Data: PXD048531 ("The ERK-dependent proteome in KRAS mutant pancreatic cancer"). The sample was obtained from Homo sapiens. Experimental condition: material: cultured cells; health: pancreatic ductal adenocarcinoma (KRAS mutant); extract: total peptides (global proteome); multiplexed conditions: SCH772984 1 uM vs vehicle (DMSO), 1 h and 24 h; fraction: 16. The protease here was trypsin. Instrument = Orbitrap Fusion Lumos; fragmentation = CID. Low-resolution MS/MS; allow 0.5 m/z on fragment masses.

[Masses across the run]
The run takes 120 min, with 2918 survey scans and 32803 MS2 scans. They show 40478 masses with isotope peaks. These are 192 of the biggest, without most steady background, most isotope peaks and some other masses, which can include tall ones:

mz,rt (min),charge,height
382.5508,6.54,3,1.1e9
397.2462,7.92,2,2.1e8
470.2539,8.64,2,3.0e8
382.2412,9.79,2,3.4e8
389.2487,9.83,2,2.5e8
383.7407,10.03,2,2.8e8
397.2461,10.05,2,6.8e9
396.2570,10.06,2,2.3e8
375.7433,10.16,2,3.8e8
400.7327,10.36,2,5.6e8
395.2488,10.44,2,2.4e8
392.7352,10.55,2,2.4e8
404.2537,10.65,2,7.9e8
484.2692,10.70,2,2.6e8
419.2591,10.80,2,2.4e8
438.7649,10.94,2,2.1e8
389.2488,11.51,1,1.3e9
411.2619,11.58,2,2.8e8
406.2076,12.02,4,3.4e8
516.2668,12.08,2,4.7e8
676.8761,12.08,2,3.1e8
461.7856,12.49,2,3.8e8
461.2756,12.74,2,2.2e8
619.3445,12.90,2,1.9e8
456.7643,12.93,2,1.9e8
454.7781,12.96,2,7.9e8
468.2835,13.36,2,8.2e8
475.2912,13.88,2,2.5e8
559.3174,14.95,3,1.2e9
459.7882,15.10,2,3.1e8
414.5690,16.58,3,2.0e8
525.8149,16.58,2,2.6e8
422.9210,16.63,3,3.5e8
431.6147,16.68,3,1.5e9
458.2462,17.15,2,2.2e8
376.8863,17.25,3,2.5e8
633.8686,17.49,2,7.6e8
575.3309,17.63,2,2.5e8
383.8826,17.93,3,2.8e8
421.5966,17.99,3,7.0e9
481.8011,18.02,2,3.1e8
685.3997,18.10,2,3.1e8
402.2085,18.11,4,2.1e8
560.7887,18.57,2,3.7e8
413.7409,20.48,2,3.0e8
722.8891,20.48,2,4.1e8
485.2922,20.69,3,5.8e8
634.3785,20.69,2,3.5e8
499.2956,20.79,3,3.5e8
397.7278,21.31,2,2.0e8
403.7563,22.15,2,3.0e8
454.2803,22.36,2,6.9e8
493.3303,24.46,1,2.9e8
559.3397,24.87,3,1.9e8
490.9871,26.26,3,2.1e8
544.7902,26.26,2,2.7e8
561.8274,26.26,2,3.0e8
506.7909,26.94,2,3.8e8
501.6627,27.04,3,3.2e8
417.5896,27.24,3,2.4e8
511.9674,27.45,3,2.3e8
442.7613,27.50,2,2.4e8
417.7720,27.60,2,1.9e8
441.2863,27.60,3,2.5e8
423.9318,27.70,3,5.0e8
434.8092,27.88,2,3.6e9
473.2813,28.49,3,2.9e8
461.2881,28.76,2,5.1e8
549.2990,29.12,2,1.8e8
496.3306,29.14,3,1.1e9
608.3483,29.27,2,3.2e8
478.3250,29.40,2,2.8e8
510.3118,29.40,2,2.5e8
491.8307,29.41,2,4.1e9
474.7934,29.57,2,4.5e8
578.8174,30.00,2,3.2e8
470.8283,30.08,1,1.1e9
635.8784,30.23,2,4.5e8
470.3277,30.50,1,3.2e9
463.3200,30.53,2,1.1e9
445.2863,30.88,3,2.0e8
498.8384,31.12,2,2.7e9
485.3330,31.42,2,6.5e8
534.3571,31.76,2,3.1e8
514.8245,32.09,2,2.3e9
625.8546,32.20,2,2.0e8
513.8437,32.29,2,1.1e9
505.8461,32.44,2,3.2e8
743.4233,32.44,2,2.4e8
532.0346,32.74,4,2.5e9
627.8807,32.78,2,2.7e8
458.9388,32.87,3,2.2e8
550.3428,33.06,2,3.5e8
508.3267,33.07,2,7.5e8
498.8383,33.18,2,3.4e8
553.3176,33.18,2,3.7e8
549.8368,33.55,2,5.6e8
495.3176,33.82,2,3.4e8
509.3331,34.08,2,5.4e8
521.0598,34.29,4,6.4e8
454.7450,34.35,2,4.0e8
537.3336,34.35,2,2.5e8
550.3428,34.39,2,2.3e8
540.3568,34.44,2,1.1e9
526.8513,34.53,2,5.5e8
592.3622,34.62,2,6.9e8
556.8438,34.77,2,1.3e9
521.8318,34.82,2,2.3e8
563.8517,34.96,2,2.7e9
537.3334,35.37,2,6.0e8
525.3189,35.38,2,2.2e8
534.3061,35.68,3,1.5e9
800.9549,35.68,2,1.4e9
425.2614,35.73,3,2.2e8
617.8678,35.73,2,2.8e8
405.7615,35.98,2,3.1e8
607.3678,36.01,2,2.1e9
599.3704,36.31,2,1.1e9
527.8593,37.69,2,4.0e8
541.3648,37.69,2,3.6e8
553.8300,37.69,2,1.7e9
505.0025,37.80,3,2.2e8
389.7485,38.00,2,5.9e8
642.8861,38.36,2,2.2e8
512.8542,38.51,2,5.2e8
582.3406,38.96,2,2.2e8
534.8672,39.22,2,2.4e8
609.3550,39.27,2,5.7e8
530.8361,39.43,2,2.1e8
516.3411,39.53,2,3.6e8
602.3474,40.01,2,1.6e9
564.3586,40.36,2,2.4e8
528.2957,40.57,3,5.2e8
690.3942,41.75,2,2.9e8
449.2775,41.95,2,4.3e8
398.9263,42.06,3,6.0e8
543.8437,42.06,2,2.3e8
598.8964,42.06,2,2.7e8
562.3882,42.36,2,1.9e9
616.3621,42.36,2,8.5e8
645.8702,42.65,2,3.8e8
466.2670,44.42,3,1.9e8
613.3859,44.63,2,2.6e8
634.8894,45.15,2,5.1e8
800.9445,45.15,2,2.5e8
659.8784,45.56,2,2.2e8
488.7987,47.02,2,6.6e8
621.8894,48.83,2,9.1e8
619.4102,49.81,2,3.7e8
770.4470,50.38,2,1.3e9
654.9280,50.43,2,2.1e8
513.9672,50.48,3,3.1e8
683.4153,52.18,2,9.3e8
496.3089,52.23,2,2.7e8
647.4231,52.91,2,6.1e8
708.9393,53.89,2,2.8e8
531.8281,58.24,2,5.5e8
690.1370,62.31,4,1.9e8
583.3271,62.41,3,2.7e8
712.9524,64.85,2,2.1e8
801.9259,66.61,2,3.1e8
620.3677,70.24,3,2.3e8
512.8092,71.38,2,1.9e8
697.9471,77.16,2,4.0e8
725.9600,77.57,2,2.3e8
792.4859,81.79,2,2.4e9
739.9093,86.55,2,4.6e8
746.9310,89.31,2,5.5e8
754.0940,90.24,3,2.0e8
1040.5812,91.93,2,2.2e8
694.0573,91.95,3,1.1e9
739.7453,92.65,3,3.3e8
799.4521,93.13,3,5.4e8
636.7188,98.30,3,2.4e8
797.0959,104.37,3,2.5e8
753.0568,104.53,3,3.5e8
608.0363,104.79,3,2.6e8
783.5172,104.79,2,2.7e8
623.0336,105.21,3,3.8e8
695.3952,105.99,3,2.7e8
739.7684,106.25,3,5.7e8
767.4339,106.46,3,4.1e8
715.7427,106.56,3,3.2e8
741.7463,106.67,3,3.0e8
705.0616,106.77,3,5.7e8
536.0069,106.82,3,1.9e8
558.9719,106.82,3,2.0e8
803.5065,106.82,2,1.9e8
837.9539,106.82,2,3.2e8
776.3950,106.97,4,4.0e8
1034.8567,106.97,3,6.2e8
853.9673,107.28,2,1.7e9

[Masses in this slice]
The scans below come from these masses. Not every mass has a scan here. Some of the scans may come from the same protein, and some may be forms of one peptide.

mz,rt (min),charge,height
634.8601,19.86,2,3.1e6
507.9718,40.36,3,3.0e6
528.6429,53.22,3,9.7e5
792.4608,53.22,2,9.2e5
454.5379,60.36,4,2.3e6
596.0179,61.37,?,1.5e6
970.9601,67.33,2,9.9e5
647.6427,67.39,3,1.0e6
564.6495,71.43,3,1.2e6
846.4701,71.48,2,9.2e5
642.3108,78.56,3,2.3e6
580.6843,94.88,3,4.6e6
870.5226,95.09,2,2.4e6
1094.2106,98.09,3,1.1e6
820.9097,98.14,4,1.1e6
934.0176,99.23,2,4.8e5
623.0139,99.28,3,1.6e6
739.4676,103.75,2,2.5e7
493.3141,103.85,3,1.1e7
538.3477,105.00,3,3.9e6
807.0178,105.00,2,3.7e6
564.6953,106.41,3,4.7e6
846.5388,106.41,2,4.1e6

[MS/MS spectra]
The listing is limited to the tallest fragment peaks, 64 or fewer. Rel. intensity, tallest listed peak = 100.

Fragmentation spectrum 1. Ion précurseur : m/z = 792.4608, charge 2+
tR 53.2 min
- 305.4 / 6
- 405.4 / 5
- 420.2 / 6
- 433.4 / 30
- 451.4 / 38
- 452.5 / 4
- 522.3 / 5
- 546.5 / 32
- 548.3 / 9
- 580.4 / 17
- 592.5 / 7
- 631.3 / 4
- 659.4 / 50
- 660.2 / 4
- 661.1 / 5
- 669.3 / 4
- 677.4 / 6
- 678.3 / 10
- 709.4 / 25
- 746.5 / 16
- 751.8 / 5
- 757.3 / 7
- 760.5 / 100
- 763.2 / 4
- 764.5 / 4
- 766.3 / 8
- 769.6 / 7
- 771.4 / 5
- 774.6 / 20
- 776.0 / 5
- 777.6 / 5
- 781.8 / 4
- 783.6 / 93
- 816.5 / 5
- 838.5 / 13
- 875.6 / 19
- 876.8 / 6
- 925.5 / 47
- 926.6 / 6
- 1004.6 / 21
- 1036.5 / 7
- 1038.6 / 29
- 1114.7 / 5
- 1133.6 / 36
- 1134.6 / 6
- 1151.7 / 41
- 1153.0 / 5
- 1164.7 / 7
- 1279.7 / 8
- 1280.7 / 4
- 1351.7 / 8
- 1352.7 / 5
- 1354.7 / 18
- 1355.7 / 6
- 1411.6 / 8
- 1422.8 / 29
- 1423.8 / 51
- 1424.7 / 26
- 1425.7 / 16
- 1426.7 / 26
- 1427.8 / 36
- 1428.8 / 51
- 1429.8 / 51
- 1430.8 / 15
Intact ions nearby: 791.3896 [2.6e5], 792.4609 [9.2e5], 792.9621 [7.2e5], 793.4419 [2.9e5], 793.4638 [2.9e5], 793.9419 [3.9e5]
Fragment ions: 405.4 a1, 433.4 b1 or y1-H2O, 451.4 y1, 452.5 y1 M+1, 546.5 b2, 580.4 y2, 659.4 b3, 660.2 b3 M+1, 709.4 y3, 746.5 b4, 783.6 p-H2O(2+), 838.5 y4, 875.6 b5, 925.5 y5, 926.6 y5 M+1, 1004.6 b6, 1038.6 y6, 1133.6 b7, 1151.7 y7
Match: (+304.21)-QLLSEEEK(+304.21) [0.99]

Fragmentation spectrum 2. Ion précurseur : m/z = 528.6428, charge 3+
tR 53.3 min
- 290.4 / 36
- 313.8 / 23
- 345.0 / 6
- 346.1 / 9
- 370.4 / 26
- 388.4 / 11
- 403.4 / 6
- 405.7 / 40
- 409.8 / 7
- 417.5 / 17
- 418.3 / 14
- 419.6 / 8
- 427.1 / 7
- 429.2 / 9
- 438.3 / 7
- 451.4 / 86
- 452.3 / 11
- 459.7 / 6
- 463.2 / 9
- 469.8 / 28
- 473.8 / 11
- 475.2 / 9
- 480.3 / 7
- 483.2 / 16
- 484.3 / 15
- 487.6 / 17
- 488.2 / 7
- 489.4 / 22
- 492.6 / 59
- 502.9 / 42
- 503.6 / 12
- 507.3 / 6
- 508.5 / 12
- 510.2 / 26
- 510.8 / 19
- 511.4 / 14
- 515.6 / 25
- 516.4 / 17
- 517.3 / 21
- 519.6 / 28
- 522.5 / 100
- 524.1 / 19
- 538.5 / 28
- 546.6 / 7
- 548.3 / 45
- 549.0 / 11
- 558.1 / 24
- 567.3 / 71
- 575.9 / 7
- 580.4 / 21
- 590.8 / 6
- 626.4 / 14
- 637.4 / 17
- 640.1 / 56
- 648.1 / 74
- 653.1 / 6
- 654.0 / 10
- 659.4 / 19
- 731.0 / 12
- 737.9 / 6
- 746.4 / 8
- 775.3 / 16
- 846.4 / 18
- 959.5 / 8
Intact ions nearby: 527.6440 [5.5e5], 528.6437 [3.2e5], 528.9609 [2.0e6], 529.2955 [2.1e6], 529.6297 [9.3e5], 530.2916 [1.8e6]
The same neutral mass as scan 1, at another charge and at about the same time. Recurring here: scan 1's b3, b4, y1 and y2.
Fragment ions: 419.6 y4(2+), 438.3 b5(2+), 451.4 y1, 452.3 y1 M+1, 463.2 y5(2+), 502.9 b6(2+), 567.3 b7(2+), 580.4 y2, 659.4 b3, 746.4 b4
Match: (+304.21)-QLLSEEEK(+304.21) [0.98]

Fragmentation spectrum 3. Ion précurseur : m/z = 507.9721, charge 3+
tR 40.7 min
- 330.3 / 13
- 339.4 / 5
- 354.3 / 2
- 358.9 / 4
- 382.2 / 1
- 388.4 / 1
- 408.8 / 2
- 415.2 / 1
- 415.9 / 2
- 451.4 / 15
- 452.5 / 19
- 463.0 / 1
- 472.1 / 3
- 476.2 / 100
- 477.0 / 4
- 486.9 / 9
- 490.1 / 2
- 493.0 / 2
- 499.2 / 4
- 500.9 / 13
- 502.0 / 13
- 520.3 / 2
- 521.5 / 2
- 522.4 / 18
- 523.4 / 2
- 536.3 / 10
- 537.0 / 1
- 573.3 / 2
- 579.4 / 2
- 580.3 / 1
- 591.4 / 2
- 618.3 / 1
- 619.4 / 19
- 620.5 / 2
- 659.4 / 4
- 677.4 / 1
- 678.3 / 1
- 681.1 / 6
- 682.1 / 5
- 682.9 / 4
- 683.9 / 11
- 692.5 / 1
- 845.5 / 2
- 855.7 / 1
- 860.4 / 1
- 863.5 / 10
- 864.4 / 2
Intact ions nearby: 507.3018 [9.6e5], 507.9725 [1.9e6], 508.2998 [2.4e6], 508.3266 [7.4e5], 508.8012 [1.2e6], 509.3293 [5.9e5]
Fragment ions: 330.3 y3(2+), 358.9 b5(2+), 451.4 y1, 452.5 y5(2+), 500.9 b7(2+), 522.4 y2, 523.4 y2 M+1, 536.3 b8(2+), 619.4 b4, 620.5 b4 M+1, 659.4 y3, 863.5 b6, 864.4 b6 M+1
Match: (+304.21)-SAGVPFHAK(+304.21) [0.99]

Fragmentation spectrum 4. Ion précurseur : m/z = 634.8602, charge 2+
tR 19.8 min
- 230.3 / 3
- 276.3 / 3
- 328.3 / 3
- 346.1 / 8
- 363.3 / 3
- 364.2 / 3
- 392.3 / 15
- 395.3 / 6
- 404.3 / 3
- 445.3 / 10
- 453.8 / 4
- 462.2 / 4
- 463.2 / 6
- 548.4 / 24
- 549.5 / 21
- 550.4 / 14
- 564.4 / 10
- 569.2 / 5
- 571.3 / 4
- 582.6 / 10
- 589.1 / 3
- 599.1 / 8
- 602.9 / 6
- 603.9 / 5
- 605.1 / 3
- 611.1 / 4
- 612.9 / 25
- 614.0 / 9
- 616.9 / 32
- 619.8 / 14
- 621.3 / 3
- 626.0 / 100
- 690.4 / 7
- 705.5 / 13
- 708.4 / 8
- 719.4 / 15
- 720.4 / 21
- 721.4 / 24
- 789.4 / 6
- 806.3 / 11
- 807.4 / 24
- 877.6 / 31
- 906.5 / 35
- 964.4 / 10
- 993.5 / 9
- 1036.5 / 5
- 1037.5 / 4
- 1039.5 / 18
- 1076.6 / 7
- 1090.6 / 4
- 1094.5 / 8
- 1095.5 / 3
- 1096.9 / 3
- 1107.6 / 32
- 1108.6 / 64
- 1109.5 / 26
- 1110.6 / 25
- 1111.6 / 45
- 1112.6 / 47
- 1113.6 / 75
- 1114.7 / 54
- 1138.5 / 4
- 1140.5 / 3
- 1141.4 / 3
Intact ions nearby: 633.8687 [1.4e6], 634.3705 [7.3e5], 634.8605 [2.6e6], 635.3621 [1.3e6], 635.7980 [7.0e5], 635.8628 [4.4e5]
Fragment ions: 276.3 y2, 346.1 y3-NH3, 363.3 y3, 392.3 b1, 445.3 b2-H2O or y4-NH3, 462.2 y4, 463.2 b2, 564.4 b3, 621.3 b4, 626.0 p-H2O(2+), 690.4 b5-H2O, 705.5 y7, 708.4 b5, 806.3 y8, 807.4 b6, 877.6 y9, 906.5 b7, 993.5 b8, 1076.6 b9-H2O, 1094.5 b9, 1095.5 b9 M+1
Match: (+304.21)-SATGSVVSTR [0.99]

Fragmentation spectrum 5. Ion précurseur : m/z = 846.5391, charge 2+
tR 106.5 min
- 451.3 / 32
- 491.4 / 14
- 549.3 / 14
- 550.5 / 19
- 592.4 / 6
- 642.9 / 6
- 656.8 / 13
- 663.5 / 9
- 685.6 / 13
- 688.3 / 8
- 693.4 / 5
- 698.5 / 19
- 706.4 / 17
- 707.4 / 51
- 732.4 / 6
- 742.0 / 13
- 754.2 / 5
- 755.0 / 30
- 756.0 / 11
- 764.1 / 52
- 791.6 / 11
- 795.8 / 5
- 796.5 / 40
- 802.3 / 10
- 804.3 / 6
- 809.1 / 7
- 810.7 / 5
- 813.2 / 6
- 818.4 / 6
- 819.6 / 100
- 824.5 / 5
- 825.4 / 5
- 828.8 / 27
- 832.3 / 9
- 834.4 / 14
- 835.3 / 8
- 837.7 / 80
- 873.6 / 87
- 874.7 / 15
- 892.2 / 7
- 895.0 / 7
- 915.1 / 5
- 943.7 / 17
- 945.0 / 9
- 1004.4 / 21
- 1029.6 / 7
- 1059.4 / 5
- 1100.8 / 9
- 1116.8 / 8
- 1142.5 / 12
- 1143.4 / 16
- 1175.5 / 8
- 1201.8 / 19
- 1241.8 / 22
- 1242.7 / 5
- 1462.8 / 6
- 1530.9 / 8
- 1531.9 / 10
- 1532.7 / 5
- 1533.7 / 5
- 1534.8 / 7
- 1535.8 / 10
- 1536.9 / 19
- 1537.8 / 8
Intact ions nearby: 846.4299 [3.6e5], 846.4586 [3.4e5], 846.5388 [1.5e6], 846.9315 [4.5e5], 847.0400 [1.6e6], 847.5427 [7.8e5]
Fragment ions: 451.3 y1, 491.4 b1, 550.5 y2, 592.4 b2, 663.5 y3, 688.3 b3-H2O, 706.4 b3, 819.6 b4, 837.7 p-H2O(2+), 873.6 y5, 874.7 y5 M+1, 1029.6 b6, 1100.8 y7, 1201.8 y8, 1241.8 b8, 1242.7 b8 M+1
Match: (+304.21)-WTNIPLLVK(+304.21) [0.99]

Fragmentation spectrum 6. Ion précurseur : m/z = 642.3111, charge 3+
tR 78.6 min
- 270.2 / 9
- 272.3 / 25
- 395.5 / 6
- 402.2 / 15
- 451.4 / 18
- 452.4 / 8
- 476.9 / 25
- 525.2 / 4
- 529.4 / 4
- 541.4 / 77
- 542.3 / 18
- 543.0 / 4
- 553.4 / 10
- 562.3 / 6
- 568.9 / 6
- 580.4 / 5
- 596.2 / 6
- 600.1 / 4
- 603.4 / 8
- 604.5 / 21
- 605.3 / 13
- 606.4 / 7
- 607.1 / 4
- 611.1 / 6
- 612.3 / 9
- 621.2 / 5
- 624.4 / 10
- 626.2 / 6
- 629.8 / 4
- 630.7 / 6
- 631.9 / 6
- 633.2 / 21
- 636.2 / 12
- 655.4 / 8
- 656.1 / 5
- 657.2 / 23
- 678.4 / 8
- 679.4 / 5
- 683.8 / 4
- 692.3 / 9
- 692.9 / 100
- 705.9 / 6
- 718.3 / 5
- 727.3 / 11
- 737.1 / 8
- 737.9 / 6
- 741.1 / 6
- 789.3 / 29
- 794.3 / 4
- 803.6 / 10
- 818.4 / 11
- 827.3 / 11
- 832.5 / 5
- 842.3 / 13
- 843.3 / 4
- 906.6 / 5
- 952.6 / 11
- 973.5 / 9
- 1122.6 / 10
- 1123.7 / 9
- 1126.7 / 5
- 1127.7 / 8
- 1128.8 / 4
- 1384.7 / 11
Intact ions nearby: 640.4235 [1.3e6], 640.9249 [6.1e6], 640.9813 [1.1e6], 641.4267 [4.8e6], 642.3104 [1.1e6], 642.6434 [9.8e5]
Fragment ions: 272.3 y2, 476.9 b5(2+), 541.4 y5, 542.3 y5 M+1, 568.9 y10(2+), 603.4 b3, 612.3 y6, 657.2 b8(2+), 683.8 b9-H2O(2+), 692.9 b9(2+), 727.3 y7, 789.3 b4, 818.4 b12-H2O(2+), 827.3 b12(2+), 842.3 y8, 843.3 y8 M+1, 952.6 b5, 973.5 y9, 1384.7 b9
Match: (+304.21)-VQAWYMDDAPGDPR [0.99]

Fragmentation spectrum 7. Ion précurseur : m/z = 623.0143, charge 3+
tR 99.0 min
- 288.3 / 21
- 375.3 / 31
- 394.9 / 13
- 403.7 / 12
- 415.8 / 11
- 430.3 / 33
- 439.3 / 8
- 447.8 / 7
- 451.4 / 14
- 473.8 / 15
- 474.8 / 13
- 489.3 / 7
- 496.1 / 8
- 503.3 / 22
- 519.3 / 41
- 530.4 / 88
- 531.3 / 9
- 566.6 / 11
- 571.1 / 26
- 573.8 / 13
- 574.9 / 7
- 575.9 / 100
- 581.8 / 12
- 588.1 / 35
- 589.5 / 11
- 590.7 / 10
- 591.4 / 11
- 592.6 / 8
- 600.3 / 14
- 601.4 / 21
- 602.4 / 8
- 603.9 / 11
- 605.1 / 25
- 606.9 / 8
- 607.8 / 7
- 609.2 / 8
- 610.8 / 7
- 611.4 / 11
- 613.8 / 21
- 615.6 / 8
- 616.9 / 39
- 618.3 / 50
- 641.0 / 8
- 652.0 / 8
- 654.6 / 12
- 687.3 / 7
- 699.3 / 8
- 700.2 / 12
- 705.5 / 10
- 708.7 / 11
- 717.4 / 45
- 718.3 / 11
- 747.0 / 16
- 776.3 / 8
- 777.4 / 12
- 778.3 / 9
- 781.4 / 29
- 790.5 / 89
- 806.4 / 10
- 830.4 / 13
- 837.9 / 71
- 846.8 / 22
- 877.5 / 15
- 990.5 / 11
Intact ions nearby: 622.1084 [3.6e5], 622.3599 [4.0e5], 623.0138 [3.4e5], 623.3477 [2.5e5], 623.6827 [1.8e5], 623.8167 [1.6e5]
Fragment ions: 288.3 y2, 375.3 y3, 415.8 y7(2+), 496.1 y8(2+), 503.3 y4, 519.3 b7(2+), 575.9 b8(2+), 581.8 y10(2+), 600.3 y5-H2O, 601.4 y5-NH3, 602.4 y5-NH3 M+1, 618.3 y5, 699.3 y6-H2O, 705.5 b4, 717.4 y6, 718.3 y6 M+1, 747.0 b11(2+), 790.5 b12(2+), 806.4 b5, 830.4 y7, 837.9 b13-H2O(2+), 877.5 b6, 990.5 y8
Match: (+304.21)-VTSLTAC(+57.02)LVDQSLR [0.99]

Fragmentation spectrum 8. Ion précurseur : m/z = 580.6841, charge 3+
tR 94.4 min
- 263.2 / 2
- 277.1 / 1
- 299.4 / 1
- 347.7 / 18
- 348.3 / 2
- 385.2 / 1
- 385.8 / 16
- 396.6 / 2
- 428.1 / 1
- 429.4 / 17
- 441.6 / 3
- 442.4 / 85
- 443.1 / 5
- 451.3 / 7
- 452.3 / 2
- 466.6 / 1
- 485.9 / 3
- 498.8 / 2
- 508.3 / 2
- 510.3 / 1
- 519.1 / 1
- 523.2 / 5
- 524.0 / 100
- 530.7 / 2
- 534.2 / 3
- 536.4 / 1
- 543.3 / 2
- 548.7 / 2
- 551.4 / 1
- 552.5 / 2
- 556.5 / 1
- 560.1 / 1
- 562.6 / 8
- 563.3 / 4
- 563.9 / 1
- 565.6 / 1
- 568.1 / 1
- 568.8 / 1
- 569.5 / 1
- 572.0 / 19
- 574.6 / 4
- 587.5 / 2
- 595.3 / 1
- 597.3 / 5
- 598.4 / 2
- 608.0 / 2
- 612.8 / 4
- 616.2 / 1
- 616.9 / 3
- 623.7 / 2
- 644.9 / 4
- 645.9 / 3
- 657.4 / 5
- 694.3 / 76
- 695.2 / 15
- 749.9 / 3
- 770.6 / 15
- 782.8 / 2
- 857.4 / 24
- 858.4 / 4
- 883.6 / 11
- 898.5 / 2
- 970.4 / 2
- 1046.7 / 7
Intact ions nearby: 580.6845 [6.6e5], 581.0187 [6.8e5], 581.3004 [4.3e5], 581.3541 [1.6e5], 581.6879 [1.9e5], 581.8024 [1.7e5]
Fragment ions: 347.7 y6(2+), 385.8 b5(2+), 429.4 y7(2+), 442.4 b6(2+), 485.9 y8(2+), 524.0 b7(2+), 563.3 b8-H2O(2+), 597.3 y5, 598.4 y5 M+1, 657.4 b4, 694.3 y6, 695.2 y6 M+1, 770.6 b5, 857.4 y7, 858.4 y7 M+1, 883.6 b6, 1046.7 b7
Match: (+304.21)-PVVGIIYPPPEVR [0.90]

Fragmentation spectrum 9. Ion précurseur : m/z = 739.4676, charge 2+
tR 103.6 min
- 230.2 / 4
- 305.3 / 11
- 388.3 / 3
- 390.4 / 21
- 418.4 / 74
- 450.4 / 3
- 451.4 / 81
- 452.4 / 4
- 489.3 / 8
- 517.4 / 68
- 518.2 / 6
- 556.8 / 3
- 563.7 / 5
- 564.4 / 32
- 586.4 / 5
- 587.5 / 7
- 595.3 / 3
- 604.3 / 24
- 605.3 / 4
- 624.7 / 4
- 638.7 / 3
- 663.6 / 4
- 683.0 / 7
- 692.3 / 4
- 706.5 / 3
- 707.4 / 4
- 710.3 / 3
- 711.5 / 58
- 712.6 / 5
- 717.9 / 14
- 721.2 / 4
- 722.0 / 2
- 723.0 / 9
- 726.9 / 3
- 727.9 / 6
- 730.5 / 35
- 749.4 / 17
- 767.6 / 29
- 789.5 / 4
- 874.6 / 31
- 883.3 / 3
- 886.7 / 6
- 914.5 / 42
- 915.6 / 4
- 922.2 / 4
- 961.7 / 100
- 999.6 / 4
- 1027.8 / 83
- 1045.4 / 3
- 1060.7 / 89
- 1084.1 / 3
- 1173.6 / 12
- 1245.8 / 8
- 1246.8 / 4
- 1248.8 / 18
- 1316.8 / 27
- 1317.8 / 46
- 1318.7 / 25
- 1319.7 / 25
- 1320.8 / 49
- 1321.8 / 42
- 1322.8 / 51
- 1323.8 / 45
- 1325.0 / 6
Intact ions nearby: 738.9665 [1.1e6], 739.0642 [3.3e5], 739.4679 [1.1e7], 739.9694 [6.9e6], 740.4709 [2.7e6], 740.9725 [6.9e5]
Fragment ions: 390.4 a1, 418.4 b1, 451.4 y1, 452.4 y1 M+1, 489.3 a2, 517.4 b2, 518.2 b2 M+1, 564.4 y2, 586.4 b3-H2O, 587.5 b3-NH3, 604.3 b3, 605.3 b3 M+1, 711.5 y3, 712.6 y3 M+1, 730.5 p-H2O(2+), 749.4 b4-H2O, 767.6 b4, 874.6 y4, 914.5 b5, 915.6 b5 M+1, 961.7 y5, 1027.8 b6, 1060.7 y6
Match: (+304.21)-LVSYFIK(+304.21) [0.99]

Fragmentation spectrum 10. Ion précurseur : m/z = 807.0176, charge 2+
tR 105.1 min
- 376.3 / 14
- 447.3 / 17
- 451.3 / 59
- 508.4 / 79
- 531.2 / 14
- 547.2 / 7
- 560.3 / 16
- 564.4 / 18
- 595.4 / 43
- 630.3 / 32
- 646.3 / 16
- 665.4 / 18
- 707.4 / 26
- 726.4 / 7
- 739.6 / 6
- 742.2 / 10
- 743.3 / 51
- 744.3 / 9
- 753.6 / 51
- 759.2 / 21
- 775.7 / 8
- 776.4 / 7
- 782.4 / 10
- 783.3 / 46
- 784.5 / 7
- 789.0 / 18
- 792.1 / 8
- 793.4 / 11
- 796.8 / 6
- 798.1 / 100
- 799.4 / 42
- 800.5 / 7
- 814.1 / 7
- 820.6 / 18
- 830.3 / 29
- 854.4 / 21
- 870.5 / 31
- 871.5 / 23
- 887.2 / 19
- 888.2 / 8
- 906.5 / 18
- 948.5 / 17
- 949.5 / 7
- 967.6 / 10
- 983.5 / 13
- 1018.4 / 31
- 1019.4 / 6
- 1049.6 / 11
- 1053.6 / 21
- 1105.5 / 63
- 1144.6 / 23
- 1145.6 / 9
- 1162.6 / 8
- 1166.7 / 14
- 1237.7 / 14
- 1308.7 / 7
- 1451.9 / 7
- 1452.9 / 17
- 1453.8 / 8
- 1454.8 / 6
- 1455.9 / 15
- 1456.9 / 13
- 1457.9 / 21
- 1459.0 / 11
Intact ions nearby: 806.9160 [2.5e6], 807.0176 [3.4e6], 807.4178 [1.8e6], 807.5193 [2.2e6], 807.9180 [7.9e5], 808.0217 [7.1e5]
Fragment ions: 376.3 b1, 447.3 b2, 451.3 y1, 547.2 y2-NH3, 560.3 b3, 564.4 y2, 665.4 y3, 707.4 b4, 793.4 y4, 798.1 p-H2O(2+), 820.6 b5, 906.5 y5, 948.5 b6, 949.5 b6 M+1, 1049.6 b7, 1053.6 y6, 1144.6 b8-H2O, 1162.6 b8, 1166.7 y7, 1237.7 y8
Match: (+304.21)-AALFLQTLK(+304.21) [0.99]

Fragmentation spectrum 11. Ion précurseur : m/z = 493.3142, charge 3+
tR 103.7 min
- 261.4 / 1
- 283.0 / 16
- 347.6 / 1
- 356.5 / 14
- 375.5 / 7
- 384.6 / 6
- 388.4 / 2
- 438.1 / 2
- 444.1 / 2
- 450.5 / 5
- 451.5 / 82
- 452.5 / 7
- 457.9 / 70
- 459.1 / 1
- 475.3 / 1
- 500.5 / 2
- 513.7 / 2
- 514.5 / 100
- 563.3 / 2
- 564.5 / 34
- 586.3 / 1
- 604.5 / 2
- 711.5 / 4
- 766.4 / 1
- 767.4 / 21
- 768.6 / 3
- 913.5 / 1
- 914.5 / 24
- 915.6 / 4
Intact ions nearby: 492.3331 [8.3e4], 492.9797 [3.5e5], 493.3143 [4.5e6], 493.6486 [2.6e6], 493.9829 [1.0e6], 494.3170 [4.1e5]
Same neutral mass as scan 9, in a different charge state and at about the same time. The peaks in common include scan 9's b3, b4, b5, y1, y2 and y3.
Fragment ions: 283.0 y2(2+), 356.5 y3(2+), 375.5 b4-H2O(2+), 384.6 b4(2+), 438.1 y4(2+), 451.5 y1, 452.5 y1 M+1, 457.9 b5(2+), 514.5 b6(2+), 564.5 y2, 604.5 b3, 711.5 y3, 767.4 b4, 768.6 b4 M+1, 914.5 b5, 915.6 b5 M+1
Match: (+304.21)-LVSYFIK(+304.21) [0.98]

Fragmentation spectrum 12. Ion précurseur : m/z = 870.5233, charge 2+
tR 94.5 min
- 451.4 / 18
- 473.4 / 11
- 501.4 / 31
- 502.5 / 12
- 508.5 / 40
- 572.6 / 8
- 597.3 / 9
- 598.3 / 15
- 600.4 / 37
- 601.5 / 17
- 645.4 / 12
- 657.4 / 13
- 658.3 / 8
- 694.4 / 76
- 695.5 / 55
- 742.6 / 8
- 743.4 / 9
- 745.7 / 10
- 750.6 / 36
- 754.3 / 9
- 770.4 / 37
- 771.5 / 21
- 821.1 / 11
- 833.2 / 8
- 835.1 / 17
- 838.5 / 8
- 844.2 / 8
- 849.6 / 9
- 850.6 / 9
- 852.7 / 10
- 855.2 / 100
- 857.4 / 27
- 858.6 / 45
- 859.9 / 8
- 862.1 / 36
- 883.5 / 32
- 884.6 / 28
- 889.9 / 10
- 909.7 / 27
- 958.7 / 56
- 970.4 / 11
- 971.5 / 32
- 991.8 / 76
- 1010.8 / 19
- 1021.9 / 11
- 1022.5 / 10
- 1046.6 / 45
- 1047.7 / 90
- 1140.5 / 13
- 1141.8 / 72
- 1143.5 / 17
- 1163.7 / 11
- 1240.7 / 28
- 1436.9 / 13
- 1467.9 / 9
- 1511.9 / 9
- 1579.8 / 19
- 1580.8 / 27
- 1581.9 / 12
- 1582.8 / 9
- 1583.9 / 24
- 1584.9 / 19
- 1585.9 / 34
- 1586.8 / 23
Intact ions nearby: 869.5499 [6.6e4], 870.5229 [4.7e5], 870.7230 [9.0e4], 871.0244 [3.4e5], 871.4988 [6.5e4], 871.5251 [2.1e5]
The same neutral mass as scan 8, in a different charge state and at about the same time. The peaks in common include scan 8's b4, b5, b6, b7, y5, y6 and y7.
Fragment ions: 473.4 a2, 501.4 b2, 502.5 b2 M+1, 597.3 y5, 600.4 b3, 601.5 b3 M+1, 657.4 b4, 694.4 y6, 742.6 a5, 770.4 b5, 771.5 b5 M+1, 857.4 y7, 883.5 b6, 970.4 y8, 1046.6 b7, 1140.5 y10, 1240.7 b9
Match: (+304.21)-PVVGIIYPPPEVR [0.99]

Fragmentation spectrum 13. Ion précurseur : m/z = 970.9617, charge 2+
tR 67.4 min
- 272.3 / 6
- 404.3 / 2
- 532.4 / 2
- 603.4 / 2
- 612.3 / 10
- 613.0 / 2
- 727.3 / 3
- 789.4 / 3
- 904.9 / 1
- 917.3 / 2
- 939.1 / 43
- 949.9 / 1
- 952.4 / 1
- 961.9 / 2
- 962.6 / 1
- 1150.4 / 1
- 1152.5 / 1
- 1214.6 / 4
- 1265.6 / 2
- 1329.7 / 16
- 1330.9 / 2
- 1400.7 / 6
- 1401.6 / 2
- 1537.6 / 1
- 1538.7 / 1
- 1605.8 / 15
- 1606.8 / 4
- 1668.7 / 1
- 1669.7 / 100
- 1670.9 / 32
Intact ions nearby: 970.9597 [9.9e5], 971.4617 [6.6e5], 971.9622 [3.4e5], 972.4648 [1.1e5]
Compared with scan 6, the neutral mass is about 16.00 Da heavier. Recurring here: that scan's b3, b4, y2, y6 and y7. Shifted by that mass: scan 6's b9 to 1400.7.
Fragment ions: 272.3 y2, 404.3 b1, 532.4 b2, 603.4 b3, 612.3 y6, 727.3 y7, 789.4 b4, 961.9 p-H2O(2+), 1152.5 y10, 1214.6 b7, 1329.7 b8, 1330.9 b8 M+1, 1400.7 b9, 1401.6 b9 M+1, 1669.7 b12, 1670.9 b12 M+1
Match: (+304.21)-VQAWYM(+15.99)DDAPGDPR [0.99]

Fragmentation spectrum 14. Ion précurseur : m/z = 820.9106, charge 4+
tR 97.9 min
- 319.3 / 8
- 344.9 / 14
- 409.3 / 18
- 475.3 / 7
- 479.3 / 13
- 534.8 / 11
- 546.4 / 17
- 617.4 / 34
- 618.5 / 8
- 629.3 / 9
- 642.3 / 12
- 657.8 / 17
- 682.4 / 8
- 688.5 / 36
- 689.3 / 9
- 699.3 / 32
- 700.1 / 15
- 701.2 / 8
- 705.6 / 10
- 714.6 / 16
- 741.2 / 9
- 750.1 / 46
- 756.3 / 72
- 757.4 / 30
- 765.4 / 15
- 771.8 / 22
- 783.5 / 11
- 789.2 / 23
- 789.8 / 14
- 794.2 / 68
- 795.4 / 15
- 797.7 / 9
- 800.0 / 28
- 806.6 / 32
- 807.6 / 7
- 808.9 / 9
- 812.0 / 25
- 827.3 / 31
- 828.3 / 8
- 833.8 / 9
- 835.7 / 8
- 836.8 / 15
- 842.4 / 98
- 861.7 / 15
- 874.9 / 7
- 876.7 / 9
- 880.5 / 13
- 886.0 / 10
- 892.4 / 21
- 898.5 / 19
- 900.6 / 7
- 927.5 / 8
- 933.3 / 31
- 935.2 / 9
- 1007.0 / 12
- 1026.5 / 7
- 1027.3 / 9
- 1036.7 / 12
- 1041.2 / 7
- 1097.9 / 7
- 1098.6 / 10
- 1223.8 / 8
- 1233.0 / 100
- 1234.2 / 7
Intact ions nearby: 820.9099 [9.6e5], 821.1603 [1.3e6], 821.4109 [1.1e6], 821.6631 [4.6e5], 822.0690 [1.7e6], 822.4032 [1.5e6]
Fragment ions: 319.3 y3, 475.3 b2, 479.3 y4, 546.4 b3, 617.4 b4, 618.5 b4 M+1, 642.3 y5, 682.4 y6-NH3, 688.5 b5, 689.3 b5 M+1, 699.3 y6, 700.1 y6 M+1, 750.1 b14(2+), 756.3 y7, 757.4 y7 M+1, 800.0 y16(2+), 806.6 b15(2+), 827.3 y8, 828.3 y8 M+1, 835.7 y17(2+), 842.4 b16(2+), 876.7 b17-H2O(2+), 892.4 y18(2+), 898.5 y9, 927.5 y19(2+), 933.3 b18-H2O(2+), 1007.0 b19(2+), 1026.5 y11, 1041.2 y22(2+), 1097.9 y23(2+), 1223.8 y26-H2O(2+), 1233.0 y26(2+)
Match: (+304.21)-GLAAAEPTANGGLALASIEDQGAAAGGYC(+57.02)GSR [0.99]

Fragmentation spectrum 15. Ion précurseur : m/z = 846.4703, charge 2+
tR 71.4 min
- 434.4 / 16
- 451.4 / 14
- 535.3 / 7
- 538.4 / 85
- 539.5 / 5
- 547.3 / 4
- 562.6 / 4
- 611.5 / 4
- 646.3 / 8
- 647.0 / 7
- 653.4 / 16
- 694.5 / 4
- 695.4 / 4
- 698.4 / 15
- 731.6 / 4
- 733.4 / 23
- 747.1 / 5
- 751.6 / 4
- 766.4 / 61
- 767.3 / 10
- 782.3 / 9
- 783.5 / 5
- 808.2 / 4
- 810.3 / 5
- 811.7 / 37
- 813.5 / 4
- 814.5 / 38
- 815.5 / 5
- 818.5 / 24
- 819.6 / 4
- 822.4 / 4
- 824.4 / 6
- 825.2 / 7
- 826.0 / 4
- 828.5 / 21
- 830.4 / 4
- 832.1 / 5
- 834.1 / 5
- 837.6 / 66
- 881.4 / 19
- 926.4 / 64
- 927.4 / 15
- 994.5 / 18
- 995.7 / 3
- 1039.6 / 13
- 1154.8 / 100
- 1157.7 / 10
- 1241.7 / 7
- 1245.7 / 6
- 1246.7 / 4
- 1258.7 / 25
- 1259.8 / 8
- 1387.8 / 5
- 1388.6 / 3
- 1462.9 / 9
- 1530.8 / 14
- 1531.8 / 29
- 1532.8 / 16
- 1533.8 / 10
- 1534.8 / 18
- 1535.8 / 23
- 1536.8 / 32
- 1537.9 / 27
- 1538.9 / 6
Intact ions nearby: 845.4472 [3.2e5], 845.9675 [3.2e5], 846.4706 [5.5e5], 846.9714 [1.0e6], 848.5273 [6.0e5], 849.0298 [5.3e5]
Fragment ions: 434.4 b1 or y1-NH3, 451.4 y1, 535.3 b2, 538.4 y2, 539.5 y2 M+1, 653.4 y3, 698.4 b3, 766.4 y4, 767.3 y4 M+1, 837.6 p-H2O(2+), 881.4 y5, 926.4 b5, 927.4 b5 M+1, 994.5 y6, 995.7 y6 M+1, 1039.6 b6, 1154.8 b7, 1157.7 y7, 1258.7 y8, 1259.8 y8 M+1
Match: (+304.21)-ETYLDLDSK(+304.21) [0.99]

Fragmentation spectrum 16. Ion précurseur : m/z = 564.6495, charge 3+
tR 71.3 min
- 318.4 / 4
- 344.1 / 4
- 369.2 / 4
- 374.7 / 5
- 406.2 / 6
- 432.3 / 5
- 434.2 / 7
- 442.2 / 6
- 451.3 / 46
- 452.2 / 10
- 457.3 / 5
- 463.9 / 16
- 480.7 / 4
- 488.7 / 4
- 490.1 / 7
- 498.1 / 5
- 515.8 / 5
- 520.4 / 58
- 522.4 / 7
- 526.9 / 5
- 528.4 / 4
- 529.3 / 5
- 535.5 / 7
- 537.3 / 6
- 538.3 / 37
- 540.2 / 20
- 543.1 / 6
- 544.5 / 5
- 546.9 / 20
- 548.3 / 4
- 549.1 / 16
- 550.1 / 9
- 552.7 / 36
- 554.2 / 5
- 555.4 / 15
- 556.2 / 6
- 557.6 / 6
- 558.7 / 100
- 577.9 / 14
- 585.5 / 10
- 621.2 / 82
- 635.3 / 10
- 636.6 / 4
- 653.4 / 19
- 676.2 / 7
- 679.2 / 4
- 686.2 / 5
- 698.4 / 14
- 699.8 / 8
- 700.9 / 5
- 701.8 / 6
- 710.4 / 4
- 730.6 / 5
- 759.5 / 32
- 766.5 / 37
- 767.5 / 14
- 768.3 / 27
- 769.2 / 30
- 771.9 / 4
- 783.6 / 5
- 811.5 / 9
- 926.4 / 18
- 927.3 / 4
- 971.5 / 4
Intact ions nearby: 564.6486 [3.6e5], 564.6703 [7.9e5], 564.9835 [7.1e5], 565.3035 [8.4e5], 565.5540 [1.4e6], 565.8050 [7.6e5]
Same neutral mass as scan 15, in a different charge state and at about the same time. The peaks in common include scan 15's b3, b5, y1, y2, y3 and y4.
Fragment ions: 434.2 b1, 451.3 y1, 452.2 y1 M+1, 463.9 b5(2+), 520.4 b6(2+), 538.3 y2, 558.7 p-H2O(3+), 577.9 b7(2+), 653.4 y3, 698.4 b3, 766.5 y4, 767.5 y4 M+1, 811.5 b4, 926.4 b5, 927.3 b5 M+1
Match: (+304.21)-ETYLDLDSK(+304.21) [0.99]

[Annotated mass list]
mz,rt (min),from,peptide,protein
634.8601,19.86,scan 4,(+304.21)-SATGSVVSTR,SMC6
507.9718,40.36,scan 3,(+304.21)-SAGVPFHAK(+304.21),NELFA
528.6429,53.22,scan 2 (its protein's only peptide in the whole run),(+304.21)-QLLSEEEK(+304.21),TTK (rests on one peptide)
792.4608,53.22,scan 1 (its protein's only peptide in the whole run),(+304.21)-QLLSEEEK(+304.21),TTK (rests on one peptide)
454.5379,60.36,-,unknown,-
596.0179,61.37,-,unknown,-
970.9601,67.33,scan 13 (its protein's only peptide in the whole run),(+304.21)-VQAWYM(+15.99)DDAPGDPR,ADI1 (rests on one peptide)
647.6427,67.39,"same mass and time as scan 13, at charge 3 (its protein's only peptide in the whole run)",(+304.21)-VQAWYM(+15.99)DDAPGDPR,ADI1 (rests on one peptide)
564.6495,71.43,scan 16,(+304.21)-ETYLDLDSK(+304.21),SMC6
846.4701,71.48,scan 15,(+304.21)-ETYLDLDSK(+304.21),SMC6
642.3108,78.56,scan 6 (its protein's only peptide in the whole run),(+304.21)-VQAWYMDDAPGDPR,ADI1 (rests on one peptide)
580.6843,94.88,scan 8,(+304.21)-PVVGIIYPPPEVR,SF3A1
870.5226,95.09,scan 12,(+304.21)-PVVGIIYPPPEVR,SF3A1
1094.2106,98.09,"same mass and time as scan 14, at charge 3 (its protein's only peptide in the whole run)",(+304.21)-GLAAAEPTANGGLALASIEDQGAAAGGYC(+57.02)GSR,SLC1A5 (rests on one peptide)
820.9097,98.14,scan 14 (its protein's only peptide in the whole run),(+304.21)-GLAAAEPTANGGLALASIEDQGAAAGGYC(+57.02)GSR,SLC1A5 (rests on one peptide)
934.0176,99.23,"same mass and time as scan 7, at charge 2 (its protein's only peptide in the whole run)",(+304.21)-VTSLTAC(+57.02)LVDQSLR,THY1 (rests on one peptide)
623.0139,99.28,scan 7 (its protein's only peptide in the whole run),(+304.21)-VTSLTAC(+57.02)LVDQSLR,THY1 (rests on one peptide)
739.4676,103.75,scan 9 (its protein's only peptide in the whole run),(+304.21)-LVSYFIK(+304.21),UPP1 (rests on one peptide)
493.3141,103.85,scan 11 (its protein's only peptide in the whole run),(+304.21)-LVSYFIK(+304.21),UPP1 (rests on one peptide)
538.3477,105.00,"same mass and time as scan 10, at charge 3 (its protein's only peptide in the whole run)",(+304.21)-AALFLQTLK(+304.21),SFSWAP (rests on one peptide)
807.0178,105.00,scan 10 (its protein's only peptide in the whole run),(+304.21)-AALFLQTLK(+304.21),SFSWAP (rests on one peptide)
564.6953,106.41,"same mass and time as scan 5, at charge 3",(+304.21)-WTNIPLLVK(+304.21),IPO9
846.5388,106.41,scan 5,(+304.21)-WTNIPLLVK(+304.21),IPO9

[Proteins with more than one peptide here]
- Scans 4, 15 and 16: 2 peptides of Structural maintenance of chromosomes protein 6 (SMC6, Q96SB8). These scans cover residues 158-167 and 900-908 of its 1091 residues.